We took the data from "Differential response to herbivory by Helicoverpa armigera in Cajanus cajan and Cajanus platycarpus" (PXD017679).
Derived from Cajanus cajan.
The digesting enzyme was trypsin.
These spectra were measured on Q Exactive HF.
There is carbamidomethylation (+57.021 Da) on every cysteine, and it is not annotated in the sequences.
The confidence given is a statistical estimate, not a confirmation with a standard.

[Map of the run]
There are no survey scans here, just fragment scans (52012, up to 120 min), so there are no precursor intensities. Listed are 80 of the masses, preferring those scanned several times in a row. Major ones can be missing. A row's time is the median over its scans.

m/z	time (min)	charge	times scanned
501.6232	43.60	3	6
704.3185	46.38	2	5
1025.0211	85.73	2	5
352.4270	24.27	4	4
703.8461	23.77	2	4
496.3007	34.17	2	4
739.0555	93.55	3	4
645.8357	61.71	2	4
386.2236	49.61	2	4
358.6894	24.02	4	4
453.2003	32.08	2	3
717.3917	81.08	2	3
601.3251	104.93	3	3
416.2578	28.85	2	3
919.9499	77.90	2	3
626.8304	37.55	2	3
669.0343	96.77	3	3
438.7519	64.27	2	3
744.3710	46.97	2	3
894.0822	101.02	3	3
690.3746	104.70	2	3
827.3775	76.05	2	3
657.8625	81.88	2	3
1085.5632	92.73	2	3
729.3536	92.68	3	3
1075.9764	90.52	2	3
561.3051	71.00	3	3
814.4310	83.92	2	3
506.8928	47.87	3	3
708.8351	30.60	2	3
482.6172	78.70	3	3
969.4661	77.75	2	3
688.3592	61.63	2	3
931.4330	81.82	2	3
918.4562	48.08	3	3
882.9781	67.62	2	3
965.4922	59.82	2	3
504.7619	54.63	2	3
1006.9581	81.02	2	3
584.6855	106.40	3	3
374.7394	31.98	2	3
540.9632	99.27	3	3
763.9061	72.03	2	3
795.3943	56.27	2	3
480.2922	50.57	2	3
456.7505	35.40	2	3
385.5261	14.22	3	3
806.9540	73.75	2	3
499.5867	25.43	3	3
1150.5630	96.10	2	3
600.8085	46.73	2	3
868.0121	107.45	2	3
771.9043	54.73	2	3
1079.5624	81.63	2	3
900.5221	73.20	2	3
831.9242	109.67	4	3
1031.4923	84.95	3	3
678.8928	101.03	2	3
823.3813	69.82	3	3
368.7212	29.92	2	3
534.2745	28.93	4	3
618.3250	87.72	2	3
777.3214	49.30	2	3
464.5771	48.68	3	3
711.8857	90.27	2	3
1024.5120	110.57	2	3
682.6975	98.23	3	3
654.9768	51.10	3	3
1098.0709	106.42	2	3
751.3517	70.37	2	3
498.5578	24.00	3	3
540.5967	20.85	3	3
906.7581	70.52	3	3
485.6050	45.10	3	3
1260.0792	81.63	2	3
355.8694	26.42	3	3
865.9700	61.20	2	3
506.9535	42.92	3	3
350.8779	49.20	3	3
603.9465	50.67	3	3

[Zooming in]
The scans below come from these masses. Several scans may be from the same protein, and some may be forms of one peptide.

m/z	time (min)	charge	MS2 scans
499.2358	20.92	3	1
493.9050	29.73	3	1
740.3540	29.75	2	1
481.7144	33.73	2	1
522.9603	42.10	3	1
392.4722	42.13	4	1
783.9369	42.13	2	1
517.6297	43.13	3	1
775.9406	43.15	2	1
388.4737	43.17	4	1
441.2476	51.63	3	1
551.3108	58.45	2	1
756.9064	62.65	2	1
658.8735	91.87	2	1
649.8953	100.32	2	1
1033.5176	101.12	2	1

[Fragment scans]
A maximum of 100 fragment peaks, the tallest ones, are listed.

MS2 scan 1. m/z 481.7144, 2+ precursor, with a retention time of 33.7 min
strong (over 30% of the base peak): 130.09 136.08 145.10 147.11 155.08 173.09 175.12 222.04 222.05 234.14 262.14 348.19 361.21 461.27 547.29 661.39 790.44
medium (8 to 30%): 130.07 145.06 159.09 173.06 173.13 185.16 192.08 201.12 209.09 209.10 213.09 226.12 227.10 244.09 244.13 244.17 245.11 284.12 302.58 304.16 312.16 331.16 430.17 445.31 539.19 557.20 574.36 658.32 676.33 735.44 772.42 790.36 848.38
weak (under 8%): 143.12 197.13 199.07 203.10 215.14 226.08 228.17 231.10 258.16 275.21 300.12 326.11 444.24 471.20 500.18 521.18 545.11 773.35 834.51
Best candidate: GDNEWVDK (confidence 99%)
Protein: Elongation factor Tu (KK1_008841, A0A151TRI0)
Fragment assignments: 147.11 [y1], 262.14 [y2], 361.21 [y3], 547.29 [y4], 676.33 [y5], 173.06 [b2], 130.09 [y1-NH3], 244.13 [y2-H2O], 245.11 [y2-NH3], 658.32 [y5-H2O], 773.35 [y6-NH3], 145.06 [a2], 430.17 [int NEW], 159.09 [Imm-W]

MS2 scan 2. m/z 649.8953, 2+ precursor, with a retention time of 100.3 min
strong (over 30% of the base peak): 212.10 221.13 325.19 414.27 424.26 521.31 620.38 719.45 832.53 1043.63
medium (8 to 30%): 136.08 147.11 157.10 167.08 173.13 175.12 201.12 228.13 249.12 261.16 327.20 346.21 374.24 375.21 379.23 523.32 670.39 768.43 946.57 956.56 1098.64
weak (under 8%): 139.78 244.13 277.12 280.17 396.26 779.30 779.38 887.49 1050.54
Best candidate: VGVPNIVVFLNK (confidence 99%)
Protein: a variant or close relative of Elongation factor Tu (KK1_008841, A0A151TRI0)
Fragment assignments: 147.11 [y1], 261.16 [y2], 374.24 [y3], 521.31 [y4], 620.38 [y5], 719.45 [y6], 832.53 [y7], 946.57 [y8], 1043.63 [y9], 157.10 [b2], 244.13 [y2-NH3], 325.19 [int PNI], 327.20 [int NIV], 346.21 [int VVF], 375.21 [int FLN], 424.26 [int VPNI], 523.32 [int PNIVV], 670.39 [int PNIVVF]

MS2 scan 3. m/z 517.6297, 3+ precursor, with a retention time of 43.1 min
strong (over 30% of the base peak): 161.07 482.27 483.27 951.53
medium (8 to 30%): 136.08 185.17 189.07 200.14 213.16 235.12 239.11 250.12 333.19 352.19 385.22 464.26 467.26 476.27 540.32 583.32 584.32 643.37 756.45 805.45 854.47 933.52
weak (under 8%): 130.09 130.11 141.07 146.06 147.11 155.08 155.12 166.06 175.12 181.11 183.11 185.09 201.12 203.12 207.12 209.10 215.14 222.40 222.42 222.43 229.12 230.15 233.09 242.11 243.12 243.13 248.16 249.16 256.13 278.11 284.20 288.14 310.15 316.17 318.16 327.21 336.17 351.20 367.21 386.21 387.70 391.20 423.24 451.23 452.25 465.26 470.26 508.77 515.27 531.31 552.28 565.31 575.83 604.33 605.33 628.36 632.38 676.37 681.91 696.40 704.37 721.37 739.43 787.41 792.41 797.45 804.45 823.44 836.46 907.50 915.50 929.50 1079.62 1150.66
Best candidate: GMVLAKPGTITPHTK (confidence 99%)
Protein: Elongation factor Tu (KK1_008841, A0A151TRI0)
Fragment assignments: 147.11 [y1], 248.16 [y2], 385.22 [y3], 482.27 [y4], 583.32 [y5], 696.40 [y6], 797.45 [y7], 854.47 [y8], 951.53 [y9], 476.27 [y9 2+], 1079.62 [y10], 540.32 [y10 2+], 1150.66 [y11], 575.83 [y11 2+], 632.38 [y12 2+], 681.91 [y13 2+], 189.07 [b2], 288.14 [b3], 130.09 [y1-NH3], 230.15 [y2-H2O], 367.21 [y3-H2O], 464.26 [y4-H2O], 565.31 [y5-H2O], 836.46 [y8-H2O], 933.52 [y9-H2O], 467.26 [y9-H2O 2+], 531.31 [y10-H2O 2+], 161.07 [a2], 155.08 [int PG], 185.17 [int VL-CO], 200.14 [int AK], 207.12 [int PH-CO], 213.16 [int VL], 215.14 [int TI], 235.12 [int PH], 239.11 [int HT], 256.13 [int PGT], 284.20 [int VLA], 318.16 [int TPH-H2O], 336.17 [int TPH], 470.26 [int PGTIT]

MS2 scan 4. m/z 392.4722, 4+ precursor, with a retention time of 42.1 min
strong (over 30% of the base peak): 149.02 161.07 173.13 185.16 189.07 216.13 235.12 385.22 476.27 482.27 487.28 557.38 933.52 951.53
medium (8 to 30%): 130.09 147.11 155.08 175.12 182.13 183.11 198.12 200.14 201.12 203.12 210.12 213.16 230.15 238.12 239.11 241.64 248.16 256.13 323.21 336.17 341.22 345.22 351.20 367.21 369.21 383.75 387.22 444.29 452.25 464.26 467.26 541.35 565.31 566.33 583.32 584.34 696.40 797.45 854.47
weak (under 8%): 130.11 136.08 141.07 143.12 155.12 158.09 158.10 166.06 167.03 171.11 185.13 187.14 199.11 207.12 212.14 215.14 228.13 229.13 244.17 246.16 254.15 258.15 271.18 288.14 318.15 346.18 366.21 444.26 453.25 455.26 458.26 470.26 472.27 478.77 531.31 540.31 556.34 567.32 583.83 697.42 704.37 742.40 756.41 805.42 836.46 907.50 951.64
Best candidate: GMVLSKPGTITPHTK (confidence 99%)
Protein: a variant or close relative of Elongation factor Tu (KK1_008841, A0A151TRI0)
Fragment assignments: 147.11 [y1], 248.16 [y2], 385.22 [y3], 482.27 [y4], 241.64 [y4 2+], 583.32 [y5], 696.40 [y6], 797.45 [y7], 854.47 [y8], 951.53 [y9], 476.27 [y9 2+], 540.31 [y10 2+], 583.83 [y11 2+], 189.07 [b2], 288.14 [b3], 130.09 [y1-NH3], 230.15 [y2-H2O], 367.21 [y3-H2O], 464.26 [y4-H2O], 565.31 [y5-H2O], 836.46 [y8-H2O], 933.52 [y9-H2O], 467.26 [y9-H2O 2+], 531.31 [y10-H2O 2+], 161.07 [a2], 238.12 [int PGT-H2O], 256.13 [int PGT], 318.15 [int TPH-H2O], 336.17 [int TPH], 369.21 [int PGTI], 470.26 [int PGTIT], 567.32 [int PGTITP]
Probably co-isolated: QVLVVAR, 2+, precursor 392.76. Ions: 175.12 [y1], 228.13 [b2], 246.16 [y2], 341.22 [b3], 345.22 [y3], 444.29 [y4], 557.38 [y5]

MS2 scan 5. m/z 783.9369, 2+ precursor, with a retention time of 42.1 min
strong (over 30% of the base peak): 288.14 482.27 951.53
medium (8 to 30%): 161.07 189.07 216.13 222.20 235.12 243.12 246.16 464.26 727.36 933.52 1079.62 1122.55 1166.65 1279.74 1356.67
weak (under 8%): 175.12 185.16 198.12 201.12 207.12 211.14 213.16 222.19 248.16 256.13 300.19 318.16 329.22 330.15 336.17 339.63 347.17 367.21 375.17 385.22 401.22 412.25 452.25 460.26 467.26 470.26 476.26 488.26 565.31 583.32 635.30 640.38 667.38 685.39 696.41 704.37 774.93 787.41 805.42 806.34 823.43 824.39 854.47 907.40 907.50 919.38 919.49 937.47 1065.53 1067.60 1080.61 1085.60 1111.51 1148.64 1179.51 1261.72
Same neutral mass as scan 4, in a different charge state and at about the same time. Shared peaks include scan 4's y2, y3, y4, y5, y6, y8, y9 and y9 2+.
Best candidate: GMVLSKPGTITPHTK (confidence 99%)
Protein: a variant or close relative of Elongation factor Tu (KK1_008841, A0A151TRI0)
Fragment assignments: 248.16 [y2], 385.22 [y3], 482.27 [y4], 583.32 [y5], 696.41 [y6], 854.47 [y8], 951.53 [y9], 476.26 [y9 2+], 1079.62 [y10], 1166.65 [y11], 1279.74 [y12], 640.38 [y12 2+], 189.07 [b2], 288.14 [b3], 401.22 [b4], 488.26 [b5], 1085.60 [b11], 367.21 [y3-H2O], 464.26 [y4-H2O], 565.31 [y5-H2O], 933.52 [y9-H2O], 467.26 [y9-H2O 2+], 1148.64 [y11-H2O], 1261.72 [y12-H2O], 1067.60 [b11-H2O], 161.07 [a2], 460.26 [a5], 774.93 [parent-H2O 2+], 185.16 [int VL-CO], 198.12 [int SK-H2O], 201.12 [int LS], 207.12 [int PH-CO], 213.16 [int VL], 216.13 [int SK], 235.12 [int PH], 256.13 [int PGT], 300.19 [int VLS], 318.16 [int TPH-H2O], 329.22 [int LSK], 336.17 [int TPH], 470.26 [int PGTIT]
Probably co-isolated: IPPHGQIYSVNDAR, 2+, precursor 783.90. Ions: 175.12 [y1], 211.14 [b2], 246.16 [y2], 824.39 [y7], 1065.53 [y9], 1122.55 [y10], 1356.67 [y12]

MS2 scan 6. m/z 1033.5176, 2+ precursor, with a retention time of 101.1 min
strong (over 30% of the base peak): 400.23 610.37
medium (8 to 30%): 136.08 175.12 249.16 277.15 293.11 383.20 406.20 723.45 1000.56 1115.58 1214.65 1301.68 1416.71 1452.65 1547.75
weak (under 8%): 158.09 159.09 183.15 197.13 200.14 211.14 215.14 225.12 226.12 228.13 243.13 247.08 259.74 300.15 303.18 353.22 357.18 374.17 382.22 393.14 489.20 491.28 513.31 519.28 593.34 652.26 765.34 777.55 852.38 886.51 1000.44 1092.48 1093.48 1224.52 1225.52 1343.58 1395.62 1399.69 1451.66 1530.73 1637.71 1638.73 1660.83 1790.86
Best candidate: IYELMDSVDNYIPIPQR (confidence 99%)
Protein: a variant or close relative of Elongation factor Tu (KK1_008841, A0A151TRI0)
Fragment assignments: 175.12 [y1], 303.18 [y2], 400.23 [y3], 513.31 [y4], 610.37 [y5], 723.45 [y6], 886.51 [y7], 1000.56 [y8], 1115.58 [y9], 1214.65 [y10], 1301.68 [y11], 1416.71 [y12], 1547.75 [y13], 1660.83 [y14], 277.15 [b2], 406.20 [b3], 519.28 [b4], 765.34 [b6], 852.38 [b7], 1343.58 [b11], 158.09 [y1-NH3], 382.22 [y3-H2O], 383.20 [y3-NH3], 593.34 [y5-NH3], 1399.69 [y12-NH3], 1530.73 [y13-NH3], 249.16 [a2], 491.28 [a4], 183.15 [int IP-CO], 211.14 [int IP], 215.14 [int EL-CO], 225.12 [int EL-H2O], 226.12 [int PQ], 243.13 [int EL], 247.08 [int MD], 293.11 [int YE], 374.17 [int ELM], 393.14 [int DNY], 489.20 [int ELMD], 136.08 [Imm-Y]

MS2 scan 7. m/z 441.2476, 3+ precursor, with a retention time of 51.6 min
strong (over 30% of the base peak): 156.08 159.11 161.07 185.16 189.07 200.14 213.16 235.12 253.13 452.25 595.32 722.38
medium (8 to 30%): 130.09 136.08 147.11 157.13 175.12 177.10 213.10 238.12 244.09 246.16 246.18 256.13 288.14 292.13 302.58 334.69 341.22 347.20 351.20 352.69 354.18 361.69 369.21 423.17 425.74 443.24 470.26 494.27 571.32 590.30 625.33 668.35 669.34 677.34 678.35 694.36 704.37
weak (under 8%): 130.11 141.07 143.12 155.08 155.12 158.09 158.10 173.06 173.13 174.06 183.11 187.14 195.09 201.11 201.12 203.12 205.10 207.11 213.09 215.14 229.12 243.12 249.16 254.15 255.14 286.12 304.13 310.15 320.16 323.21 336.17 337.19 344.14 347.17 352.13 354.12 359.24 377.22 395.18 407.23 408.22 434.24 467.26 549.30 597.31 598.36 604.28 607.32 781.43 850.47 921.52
Against scan 3, the neutral mass is about 229.15 Da lighter. The peaks in common include scan 3's b2 and b3. Moved by the same mass: that scan's y3 to 156.08 (y1 here), y4 to 253.13 (y2 here), y5 to 354.18 (y3 here), y6 to 467.26 (y4 here), y8 to 625.33 (y6 here).
Best candidate: GMVLAKPGTITPH (confidence 99%)
Protein: Elongation factor Tu (KK1_008841, A0A151TRI0)
Fragment assignments: 156.08 [y1], 253.13 [y2], 354.18 [y3], 467.26 [y4], 625.33 [y6], 722.38 [y7], 361.69 [y7 2+], 850.47 [y8], 425.74 [y8 2+], 921.52 [y9], 189.07 [b2], 288.14 [b3], 235.12 [y2-H2O], 336.17 [y3-H2O], 607.32 [y6-H2O], 704.37 [y7-H2O], 352.69 [y7-H2O 2+], 161.07 [a2], 238.12 [int PGT-H2O], 256.13 [int PGT], 369.21 [int PGTI], 470.26 [int PGTIT]

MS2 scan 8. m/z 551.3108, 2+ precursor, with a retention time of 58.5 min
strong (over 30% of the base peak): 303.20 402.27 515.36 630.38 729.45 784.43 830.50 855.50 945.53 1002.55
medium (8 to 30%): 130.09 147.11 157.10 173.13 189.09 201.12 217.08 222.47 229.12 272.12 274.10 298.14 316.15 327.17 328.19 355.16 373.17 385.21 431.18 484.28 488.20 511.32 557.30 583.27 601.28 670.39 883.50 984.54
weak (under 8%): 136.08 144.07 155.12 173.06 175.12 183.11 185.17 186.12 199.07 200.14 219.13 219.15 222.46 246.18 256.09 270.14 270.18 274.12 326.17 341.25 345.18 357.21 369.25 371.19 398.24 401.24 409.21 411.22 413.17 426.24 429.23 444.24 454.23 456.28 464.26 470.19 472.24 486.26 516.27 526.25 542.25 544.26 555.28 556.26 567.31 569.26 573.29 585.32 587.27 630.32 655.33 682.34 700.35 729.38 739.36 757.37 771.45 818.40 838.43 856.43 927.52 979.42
Best candidate: VGDTVDIVGVK (confidence 99%)
Protein: a variant or close relative of Elongation factor Tu (KK1_008841, A0A151TRI0)
Fragment assignments: 147.11 [y1], 246.18 [y2], 303.20 [y3], 402.27 [y4], 515.36 [y5], 630.38 [y6], 729.45 [y7], 830.50 [y8], 945.53 [y9], 1002.55 [y10], 157.10 [b2], 272.12 [b3], 373.17 [b4], 472.24 [b5], 587.27 [b6], 700.35 [b7], 856.43 [b9], 130.09 [y1-NH3], 927.52 [y9-H2O], 464.26 [y9-H2O 2+], 984.54 [y10-H2O], 355.16 [b4-H2O], 454.23 [b5-H2O], 569.26 [b6-H2O], 682.34 [b7-H2O], 838.43 [b9-H2O], 345.18 [a4], 444.24 [a5], 173.06 [int GD], 173.13 [int TV-CO], 183.11 [int TV-H2O], 189.09 [int DT-CO], 199.07 [int DT-H2O], 201.12 [int TV], 217.08 [int DT], 229.12 [int DI], 256.09 [int GDT-H2O], 270.18 [int IVG], 274.10 [int GDT], 298.14 [int DTV-H2O], 316.15 [int DTV], 328.19 [int VDI], 369.25 [int IVGV], 385.21 [int DIVG], 429.23 [int TVDI], 431.18 [int DTVD]

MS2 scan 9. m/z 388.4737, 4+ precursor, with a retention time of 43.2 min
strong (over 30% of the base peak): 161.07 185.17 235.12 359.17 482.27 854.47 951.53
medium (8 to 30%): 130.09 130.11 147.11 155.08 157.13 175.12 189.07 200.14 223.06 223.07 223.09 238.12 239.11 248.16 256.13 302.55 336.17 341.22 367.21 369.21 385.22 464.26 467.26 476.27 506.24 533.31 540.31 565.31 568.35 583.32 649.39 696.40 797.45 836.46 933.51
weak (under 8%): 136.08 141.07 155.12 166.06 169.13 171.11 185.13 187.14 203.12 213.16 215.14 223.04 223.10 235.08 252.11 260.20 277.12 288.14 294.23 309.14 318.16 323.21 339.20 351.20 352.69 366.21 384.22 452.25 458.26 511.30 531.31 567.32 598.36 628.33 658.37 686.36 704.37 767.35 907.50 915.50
Same neutral mass as scan 3, in a different charge state and at about the same time. Recurring here: that scan's y4, y5, y6, y7, y8, y9, y9 2+ and y10 2+.
Best candidate: GMVLAKPGTITPHTK (confidence 99%)
Protein: Elongation factor Tu (KK1_008841, A0A151TRI0)
Fragment assignments: 147.11 [y1], 248.16 [y2], 385.22 [y3], 482.27 [y4], 583.32 [y5], 696.40 [y6], 797.45 [y7], 854.47 [y8], 951.53 [y9], 476.27 [y9 2+], 540.31 [y10 2+], 384.22 [y11 3+], 189.07 [b2], 288.14 [b3], 130.09 [y1-NH3], 367.21 [y3-H2O], 464.26 [y4-H2O], 565.31 [y5-H2O], 836.46 [y8-H2O], 933.51 [y9-H2O], 467.26 [y9-H2O 2+], 531.31 [y10-H2O 2+], 567.32 [y11-NH3 2+], 161.07 [a2], 155.08 [int PG], 157.13 [int LA-CO], 185.13 [int LA], 185.17 [int VL-CO], 187.14 [int TI-CO], 200.14 [int AK], 213.16 [int VL], 215.14 [int TI], 235.12 [int PH], 238.12 [int PGT-H2O], 239.11 [int HT], 256.13 [int PGT], 318.16 [int TPH-H2O], 336.17 [int TPH], 369.21 [int PGTI]

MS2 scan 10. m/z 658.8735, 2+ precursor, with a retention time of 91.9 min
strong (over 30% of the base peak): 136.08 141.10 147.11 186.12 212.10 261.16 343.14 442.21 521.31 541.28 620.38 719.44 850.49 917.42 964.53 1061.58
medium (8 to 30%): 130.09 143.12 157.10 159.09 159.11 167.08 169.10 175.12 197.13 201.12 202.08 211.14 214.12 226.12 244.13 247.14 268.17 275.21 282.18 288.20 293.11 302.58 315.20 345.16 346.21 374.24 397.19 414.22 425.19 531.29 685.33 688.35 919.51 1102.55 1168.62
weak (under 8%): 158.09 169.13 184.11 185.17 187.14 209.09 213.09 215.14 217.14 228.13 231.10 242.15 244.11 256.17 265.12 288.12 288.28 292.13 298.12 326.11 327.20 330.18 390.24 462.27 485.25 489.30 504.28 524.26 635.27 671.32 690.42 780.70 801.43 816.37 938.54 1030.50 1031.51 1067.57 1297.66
Best candidate: VGVPNMVVFLNK (confidence 99%)
Protein: Elongation factor Tu (KK1_008841, A0A151TRI0)
Fragment assignments: 147.11 [y1], 261.16 [y2], 374.24 [y3], 521.31 [y4], 620.38 [y5], 719.44 [y6], 850.49 [y7], 964.53 [y8], 1061.58 [y9], 531.29 [y9 2+], 157.10 [b2], 256.17 [b3], 130.09 [y1-NH3], 244.13 [y2-NH3], 504.28 [y4-NH3], 330.18 [int MVV], 343.14 [int PNM], 345.16 [int NMV], 346.21 [int VVF], 442.21 [int VPNM], 541.28 [int PNMVV], 688.35 [int PNMVVF]

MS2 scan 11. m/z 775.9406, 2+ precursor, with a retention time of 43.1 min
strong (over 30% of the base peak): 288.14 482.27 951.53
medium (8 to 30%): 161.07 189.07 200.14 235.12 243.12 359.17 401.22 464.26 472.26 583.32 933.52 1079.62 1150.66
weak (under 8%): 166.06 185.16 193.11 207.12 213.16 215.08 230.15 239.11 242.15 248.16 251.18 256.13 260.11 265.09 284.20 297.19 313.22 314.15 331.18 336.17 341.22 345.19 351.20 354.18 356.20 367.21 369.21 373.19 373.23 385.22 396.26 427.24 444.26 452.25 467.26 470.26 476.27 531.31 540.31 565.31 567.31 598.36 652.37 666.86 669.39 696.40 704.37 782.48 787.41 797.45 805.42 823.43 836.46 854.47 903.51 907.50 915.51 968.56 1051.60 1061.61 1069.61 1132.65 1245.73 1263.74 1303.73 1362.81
Same neutral mass as scan 3, in a different charge state and at about the same time. Recurring here: that scan's y6, y7, y8, y9, y9 2+, y10, y10 2+ and y11.
Best candidate: GMVLAKPGTITPHTK (confidence 99%)
Protein: Elongation factor Tu (KK1_008841, A0A151TRI0)
Fragment assignments: 248.16 [y2], 385.22 [y3], 482.27 [y4], 583.32 [y5], 696.40 [y6], 797.45 [y7], 854.47 [y8], 951.53 [y9], 476.27 [y9 2+], 1079.62 [y10], 540.31 [y10 2+], 1150.66 [y11], 1263.74 [y12], 1362.81 [y13], 189.07 [b2], 288.14 [b3], 401.22 [b4], 472.26 [b5], 968.56 [b10], 1069.61 [b11], 1303.73 [b13], 652.37 [b13 2+], 230.15 [y2-H2O], 367.21 [y3-H2O], 464.26 [y4-H2O], 565.31 [y5-H2O], 836.46 [y8-H2O], 933.52 [y9-H2O], 467.26 [y9-H2O 2+], 1061.61 [y10-H2O], 531.31 [y10-H2O 2+], 1132.65 [y11-H2O], 567.31 [y11-NH3 2+], 1245.73 [y12-H2O], 1051.60 [b11-H2O], 161.07 [a2], 373.23 [a4], 444.26 [a5], 185.16 [int VL-CO], 200.14 [int AK], 207.12 [int PH-CO], 213.16 [int VL], 235.12 [int PH], 239.11 [int HT], 256.13 [int PGT], 284.20 [int VLA], 297.19 [int AKP], 313.22 [int LAK], 336.17 [int TPH], 369.21 [int PGTI], 470.26 [int PGTIT]

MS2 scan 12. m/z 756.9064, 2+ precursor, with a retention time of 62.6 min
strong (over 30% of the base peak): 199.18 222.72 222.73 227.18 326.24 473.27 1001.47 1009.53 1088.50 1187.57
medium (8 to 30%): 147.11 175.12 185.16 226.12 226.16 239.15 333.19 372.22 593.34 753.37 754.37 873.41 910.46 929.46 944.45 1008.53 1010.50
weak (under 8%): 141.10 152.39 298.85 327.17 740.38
Best candidate: ILVVSGADGPMPQTK (confidence 99%)
Protein: Elongation factor Tu (KK1_008841, A0A151TRI0)
Fragment assignments: 147.11 [y1], 473.27 [y4], 873.41 [y8], 944.45 [y9], 1001.47 [y10], 1088.50 [y11], 1187.57 [y12], 227.18 [b2], 326.24 [b3], 740.38 [y7-H2O], 199.18 [a2], 226.12 [int PQ], 327.17 [int PQT]

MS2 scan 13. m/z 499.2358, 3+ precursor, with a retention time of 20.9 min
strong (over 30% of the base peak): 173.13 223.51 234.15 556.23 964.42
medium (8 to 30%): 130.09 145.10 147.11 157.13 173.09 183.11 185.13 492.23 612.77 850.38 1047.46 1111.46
Best candidate: VTAIM(ox)NDKDEESK (confidence 99%)
Protein: a variant or close relative of Elongation factor Tu (KK1_008841, A0A151TRI0)
Fragment assignments: 147.11 [y1], 234.15 [y2], 492.23 [y4], 850.38 [y7], 964.42 [y8], 1111.46 [y9], 556.23 [y9 2+], 612.77 [y10 2+], 130.09 [y1-NH3], 173.09 [y3-H2O 2+], 1047.46 [y9-CH4SO], 183.11 [b2-H2O], 173.13 [a2], 157.13 [int AI-CO], 185.13 [int AI]

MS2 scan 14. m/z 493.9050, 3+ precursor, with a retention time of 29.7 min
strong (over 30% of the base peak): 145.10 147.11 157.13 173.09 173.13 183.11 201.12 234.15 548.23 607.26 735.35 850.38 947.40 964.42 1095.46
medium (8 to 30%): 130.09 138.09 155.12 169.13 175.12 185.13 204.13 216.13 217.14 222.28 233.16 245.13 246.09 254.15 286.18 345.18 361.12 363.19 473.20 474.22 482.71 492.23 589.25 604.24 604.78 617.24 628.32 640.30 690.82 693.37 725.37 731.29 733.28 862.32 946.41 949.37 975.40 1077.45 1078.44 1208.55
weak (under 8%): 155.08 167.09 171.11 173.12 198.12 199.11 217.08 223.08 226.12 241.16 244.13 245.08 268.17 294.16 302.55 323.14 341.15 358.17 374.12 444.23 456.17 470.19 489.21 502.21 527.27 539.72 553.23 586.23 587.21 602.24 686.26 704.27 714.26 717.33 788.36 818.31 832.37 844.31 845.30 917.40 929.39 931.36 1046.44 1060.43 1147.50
Compared with scan 13, the neutral mass is about 15.99 Da lighter. Recurring here: scan 13's y1, y2, y4, y7 and y8. Shifted by that mass, divided by the ion's charge: scan 13's y9 to 1095.46, y9 2+ to 548.23, y10 2+ to 604.78.
Best candidate: VTAIMNDKDEESK (confidence 99%)
Protein: a variant or close relative of Elongation factor Tu (KK1_008841, A0A151TRI0)
Fragment assignments: 147.11 [y1], 234.15 [y2], 363.19 [y3], 492.23 [y4], 607.26 [y5], 735.35 [y6], 850.38 [y7], 964.42 [y8], 482.71 [y8 2+], 1095.46 [y9], 548.23 [y9 2+], 1208.55 [y10], 604.78 [y10 2+], 640.30 [y11 2+], 690.82 [y12 2+], 201.12 [b2], 130.09 [y1-NH3], 216.13 [y2-H2O], 345.18 [y3-H2O], 173.09 [y3-H2O 2+], 474.22 [y4-H2O], 589.25 [y5-H2O], 832.37 [y7-H2O], 946.41 [y8-H2O], 947.40 [y8-NH3], 1077.45 [y9-H2O], 1078.44 [y9-NH3], 539.72 [y9-NH3 2+], 183.11 [b2-H2O], 254.15 [b3-H2O], 173.13 [a2], 157.13 [int AI-CO], 185.13 [int AI], 217.08 [int ES], 217.14 [int IM-CO], 244.13 [int DK], 245.08 [int DE], 245.13 [int IM], 246.09 [int MN], 268.17 [int TAI-H2O], 286.18 [int TAI], 358.17 [int NDK], 361.12 [int MND], 374.12 [int DEE], 473.20 [int NDKD], 489.21 [int MNDK], 502.21 [int KDEE]

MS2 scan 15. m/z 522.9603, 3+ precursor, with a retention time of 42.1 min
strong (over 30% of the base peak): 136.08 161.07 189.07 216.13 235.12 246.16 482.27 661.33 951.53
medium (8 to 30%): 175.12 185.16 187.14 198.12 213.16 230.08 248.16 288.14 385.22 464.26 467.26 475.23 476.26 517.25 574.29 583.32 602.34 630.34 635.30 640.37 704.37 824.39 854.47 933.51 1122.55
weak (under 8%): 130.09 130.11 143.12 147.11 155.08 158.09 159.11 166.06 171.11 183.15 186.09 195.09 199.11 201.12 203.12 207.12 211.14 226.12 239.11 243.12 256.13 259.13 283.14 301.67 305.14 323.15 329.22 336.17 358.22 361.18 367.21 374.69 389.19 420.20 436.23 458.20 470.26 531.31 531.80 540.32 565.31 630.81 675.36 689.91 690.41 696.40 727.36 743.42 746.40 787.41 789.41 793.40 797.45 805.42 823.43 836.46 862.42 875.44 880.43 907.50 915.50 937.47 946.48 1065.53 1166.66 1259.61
The same neutral mass as scan 5, at another charge and at about the same time. The peaks in common include scan 5's y4, y5, y6, y8, y9, y9 2+, y11 and y12 2+.
Best candidate: GMVLSKPGTITPHTK (confidence 99%)
Protein: a variant or close relative of Elongation factor Tu (KK1_008841, A0A151TRI0)
Fragment assignments: 147.11 [y1], 248.16 [y2], 385.22 [y3], 482.27 [y4], 583.32 [y5], 696.40 [y6], 797.45 [y7], 854.47 [y8], 951.53 [y9], 476.26 [y9 2+], 540.32 [y10 2+], 1166.66 [y11], 640.37 [y12 2+], 689.91 [y13 2+], 189.07 [b2], 288.14 [b3], 130.09 [y1-NH3], 367.21 [y3-H2O], 464.26 [y4-H2O], 565.31 [y5-H2O], 836.46 [y8-H2O], 933.51 [y9-H2O], 467.26 [y9-H2O 2+], 531.31 [y10-H2O 2+], 531.80 [y10-NH3 2+], 161.07 [a2], 256.13 [int PGT], 329.22 [int LSK], 336.17 [int TPH], 470.26 [int PGTIT], 690.41 [y13 2+ M+1]
Probably co-isolated: IPPHGQIYSVNDAR, 3+, precursor 522.94. Ions: 175.12 [y1], 211.14 [b2], 246.16 [y2], 361.18 [y3], 475.23 [y4], 574.29 [y5], 630.34 [b6], 661.33 [y6], 743.42 [b7], 824.39 [y7], 937.47 [y8], 1065.53 [y9], 1122.55 [y10], 1259.61 [y11]

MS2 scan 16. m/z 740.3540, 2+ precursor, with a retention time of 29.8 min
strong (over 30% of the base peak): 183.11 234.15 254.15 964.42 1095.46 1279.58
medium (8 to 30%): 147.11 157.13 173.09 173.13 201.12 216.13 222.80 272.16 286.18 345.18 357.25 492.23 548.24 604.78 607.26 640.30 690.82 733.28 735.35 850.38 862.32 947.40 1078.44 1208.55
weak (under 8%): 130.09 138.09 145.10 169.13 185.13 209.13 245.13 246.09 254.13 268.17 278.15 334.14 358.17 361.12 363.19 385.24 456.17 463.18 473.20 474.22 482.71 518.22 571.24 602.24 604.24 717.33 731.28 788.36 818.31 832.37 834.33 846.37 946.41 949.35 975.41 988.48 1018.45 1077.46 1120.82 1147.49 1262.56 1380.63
Same neutral mass as scan 14, in a different charge state and at about the same time. Recurring here: that scan's y8, y8 2+, y9, y9 2+, y10, y10 2+, y11 2+ and y12 2+.
Best candidate: VTAIMNDKDEESK (confidence 99%)
Protein: a variant or close relative of Elongation factor Tu (KK1_008841, A0A151TRI0)
Fragment assignments: 147.11 [y1], 234.15 [y2], 363.19 [y3], 492.23 [y4], 607.26 [y5], 735.35 [y6], 850.38 [y7], 964.42 [y8], 482.71 [y8 2+], 1095.46 [y9], 548.24 [y9 2+], 1208.55 [y10], 604.78 [y10 2+], 1279.58 [y11], 640.30 [y11 2+], 1380.63 [y12], 690.82 [y12 2+], 201.12 [b2], 272.16 [b3], 385.24 [b4], 988.48 [b9], 130.09 [y1-NH3], 216.13 [y2-H2O], 345.18 [y3-H2O], 474.22 [y4-H2O], 832.37 [y7-H2O], 946.41 [y8-H2O], 947.40 [y8-NH3], 1077.46 [y9-H2O], 1078.44 [y9-NH3], 1262.56 [y11-NH3], 183.11 [b2-H2O], 254.15 [b3-H2O], 173.13 [a2], 357.25 [a4], 145.10 [int TA-CO], 157.13 [int AI-CO], 173.09 [int TA], 185.13 [int AI], 245.13 [int IM], 246.09 [int MN], 268.17 [int TAI-H2O], 286.18 [int TAI], 358.17 [int NDK], 361.12 [int MND], 473.20 [int NDKD]

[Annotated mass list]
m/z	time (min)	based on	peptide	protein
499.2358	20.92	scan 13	VTAIM(ox)NDKDEESK	a variant or close relative of Elongation factor Tu (A0A151TRI0)
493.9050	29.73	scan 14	VTAIMNDKDEESK	a variant or close relative of Elongation factor Tu (A0A151TRI0)
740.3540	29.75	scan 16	VTAIMNDKDEESK	a variant or close relative of Elongation factor Tu (A0A151TRI0)
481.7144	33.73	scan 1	GDNEWVDK	Elongation factor Tu (A0A151TRI0)
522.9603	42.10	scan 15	GMVLSKPGTITPHTK	a variant or close relative of Elongation factor Tu (A0A151TRI0)
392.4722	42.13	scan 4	GMVLSKPGTITPHTK	a variant or close relative of Elongation factor Tu (A0A151TRI0)
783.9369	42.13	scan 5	GMVLSKPGTITPHTK	a variant or close relative of Elongation factor Tu (A0A151TRI0)
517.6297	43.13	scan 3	GMVLAKPGTITPHTK	Elongation factor Tu (A0A151TRI0)
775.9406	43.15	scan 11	GMVLAKPGTITPHTK	Elongation factor Tu (A0A151TRI0)
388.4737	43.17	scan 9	GMVLAKPGTITPHTK	Elongation factor Tu (A0A151TRI0)
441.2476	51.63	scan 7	GMVLAKPGTITPH	Elongation factor Tu (A0A151TRI0)
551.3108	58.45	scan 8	VGDTVDIVGVK	a variant or close relative of Elongation factor Tu (A0A151TRI0)
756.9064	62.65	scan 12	ILVVSGADGPMPQTK	Elongation factor Tu (A0A151TRI0)
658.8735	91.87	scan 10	VGVPNMVVFLNK	Elongation factor Tu (A0A151TRI0)
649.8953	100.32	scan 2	VGVPNIVVFLNK	a variant or close relative of Elongation factor Tu (A0A151TRI0)
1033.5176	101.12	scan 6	IYELMDSVDNYIPIPQR	a variant or close relative of Elongation factor Tu (A0A151TRI0)

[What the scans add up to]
- Scans 1, 2, 3, 4, 5, 6, 7, 8, 9, 10, 11, 12, 13, 14, 15 and 16: 10 peptides of Elongation factor Tu (KK1_008841, A0A151TRI0) or of its close relatives.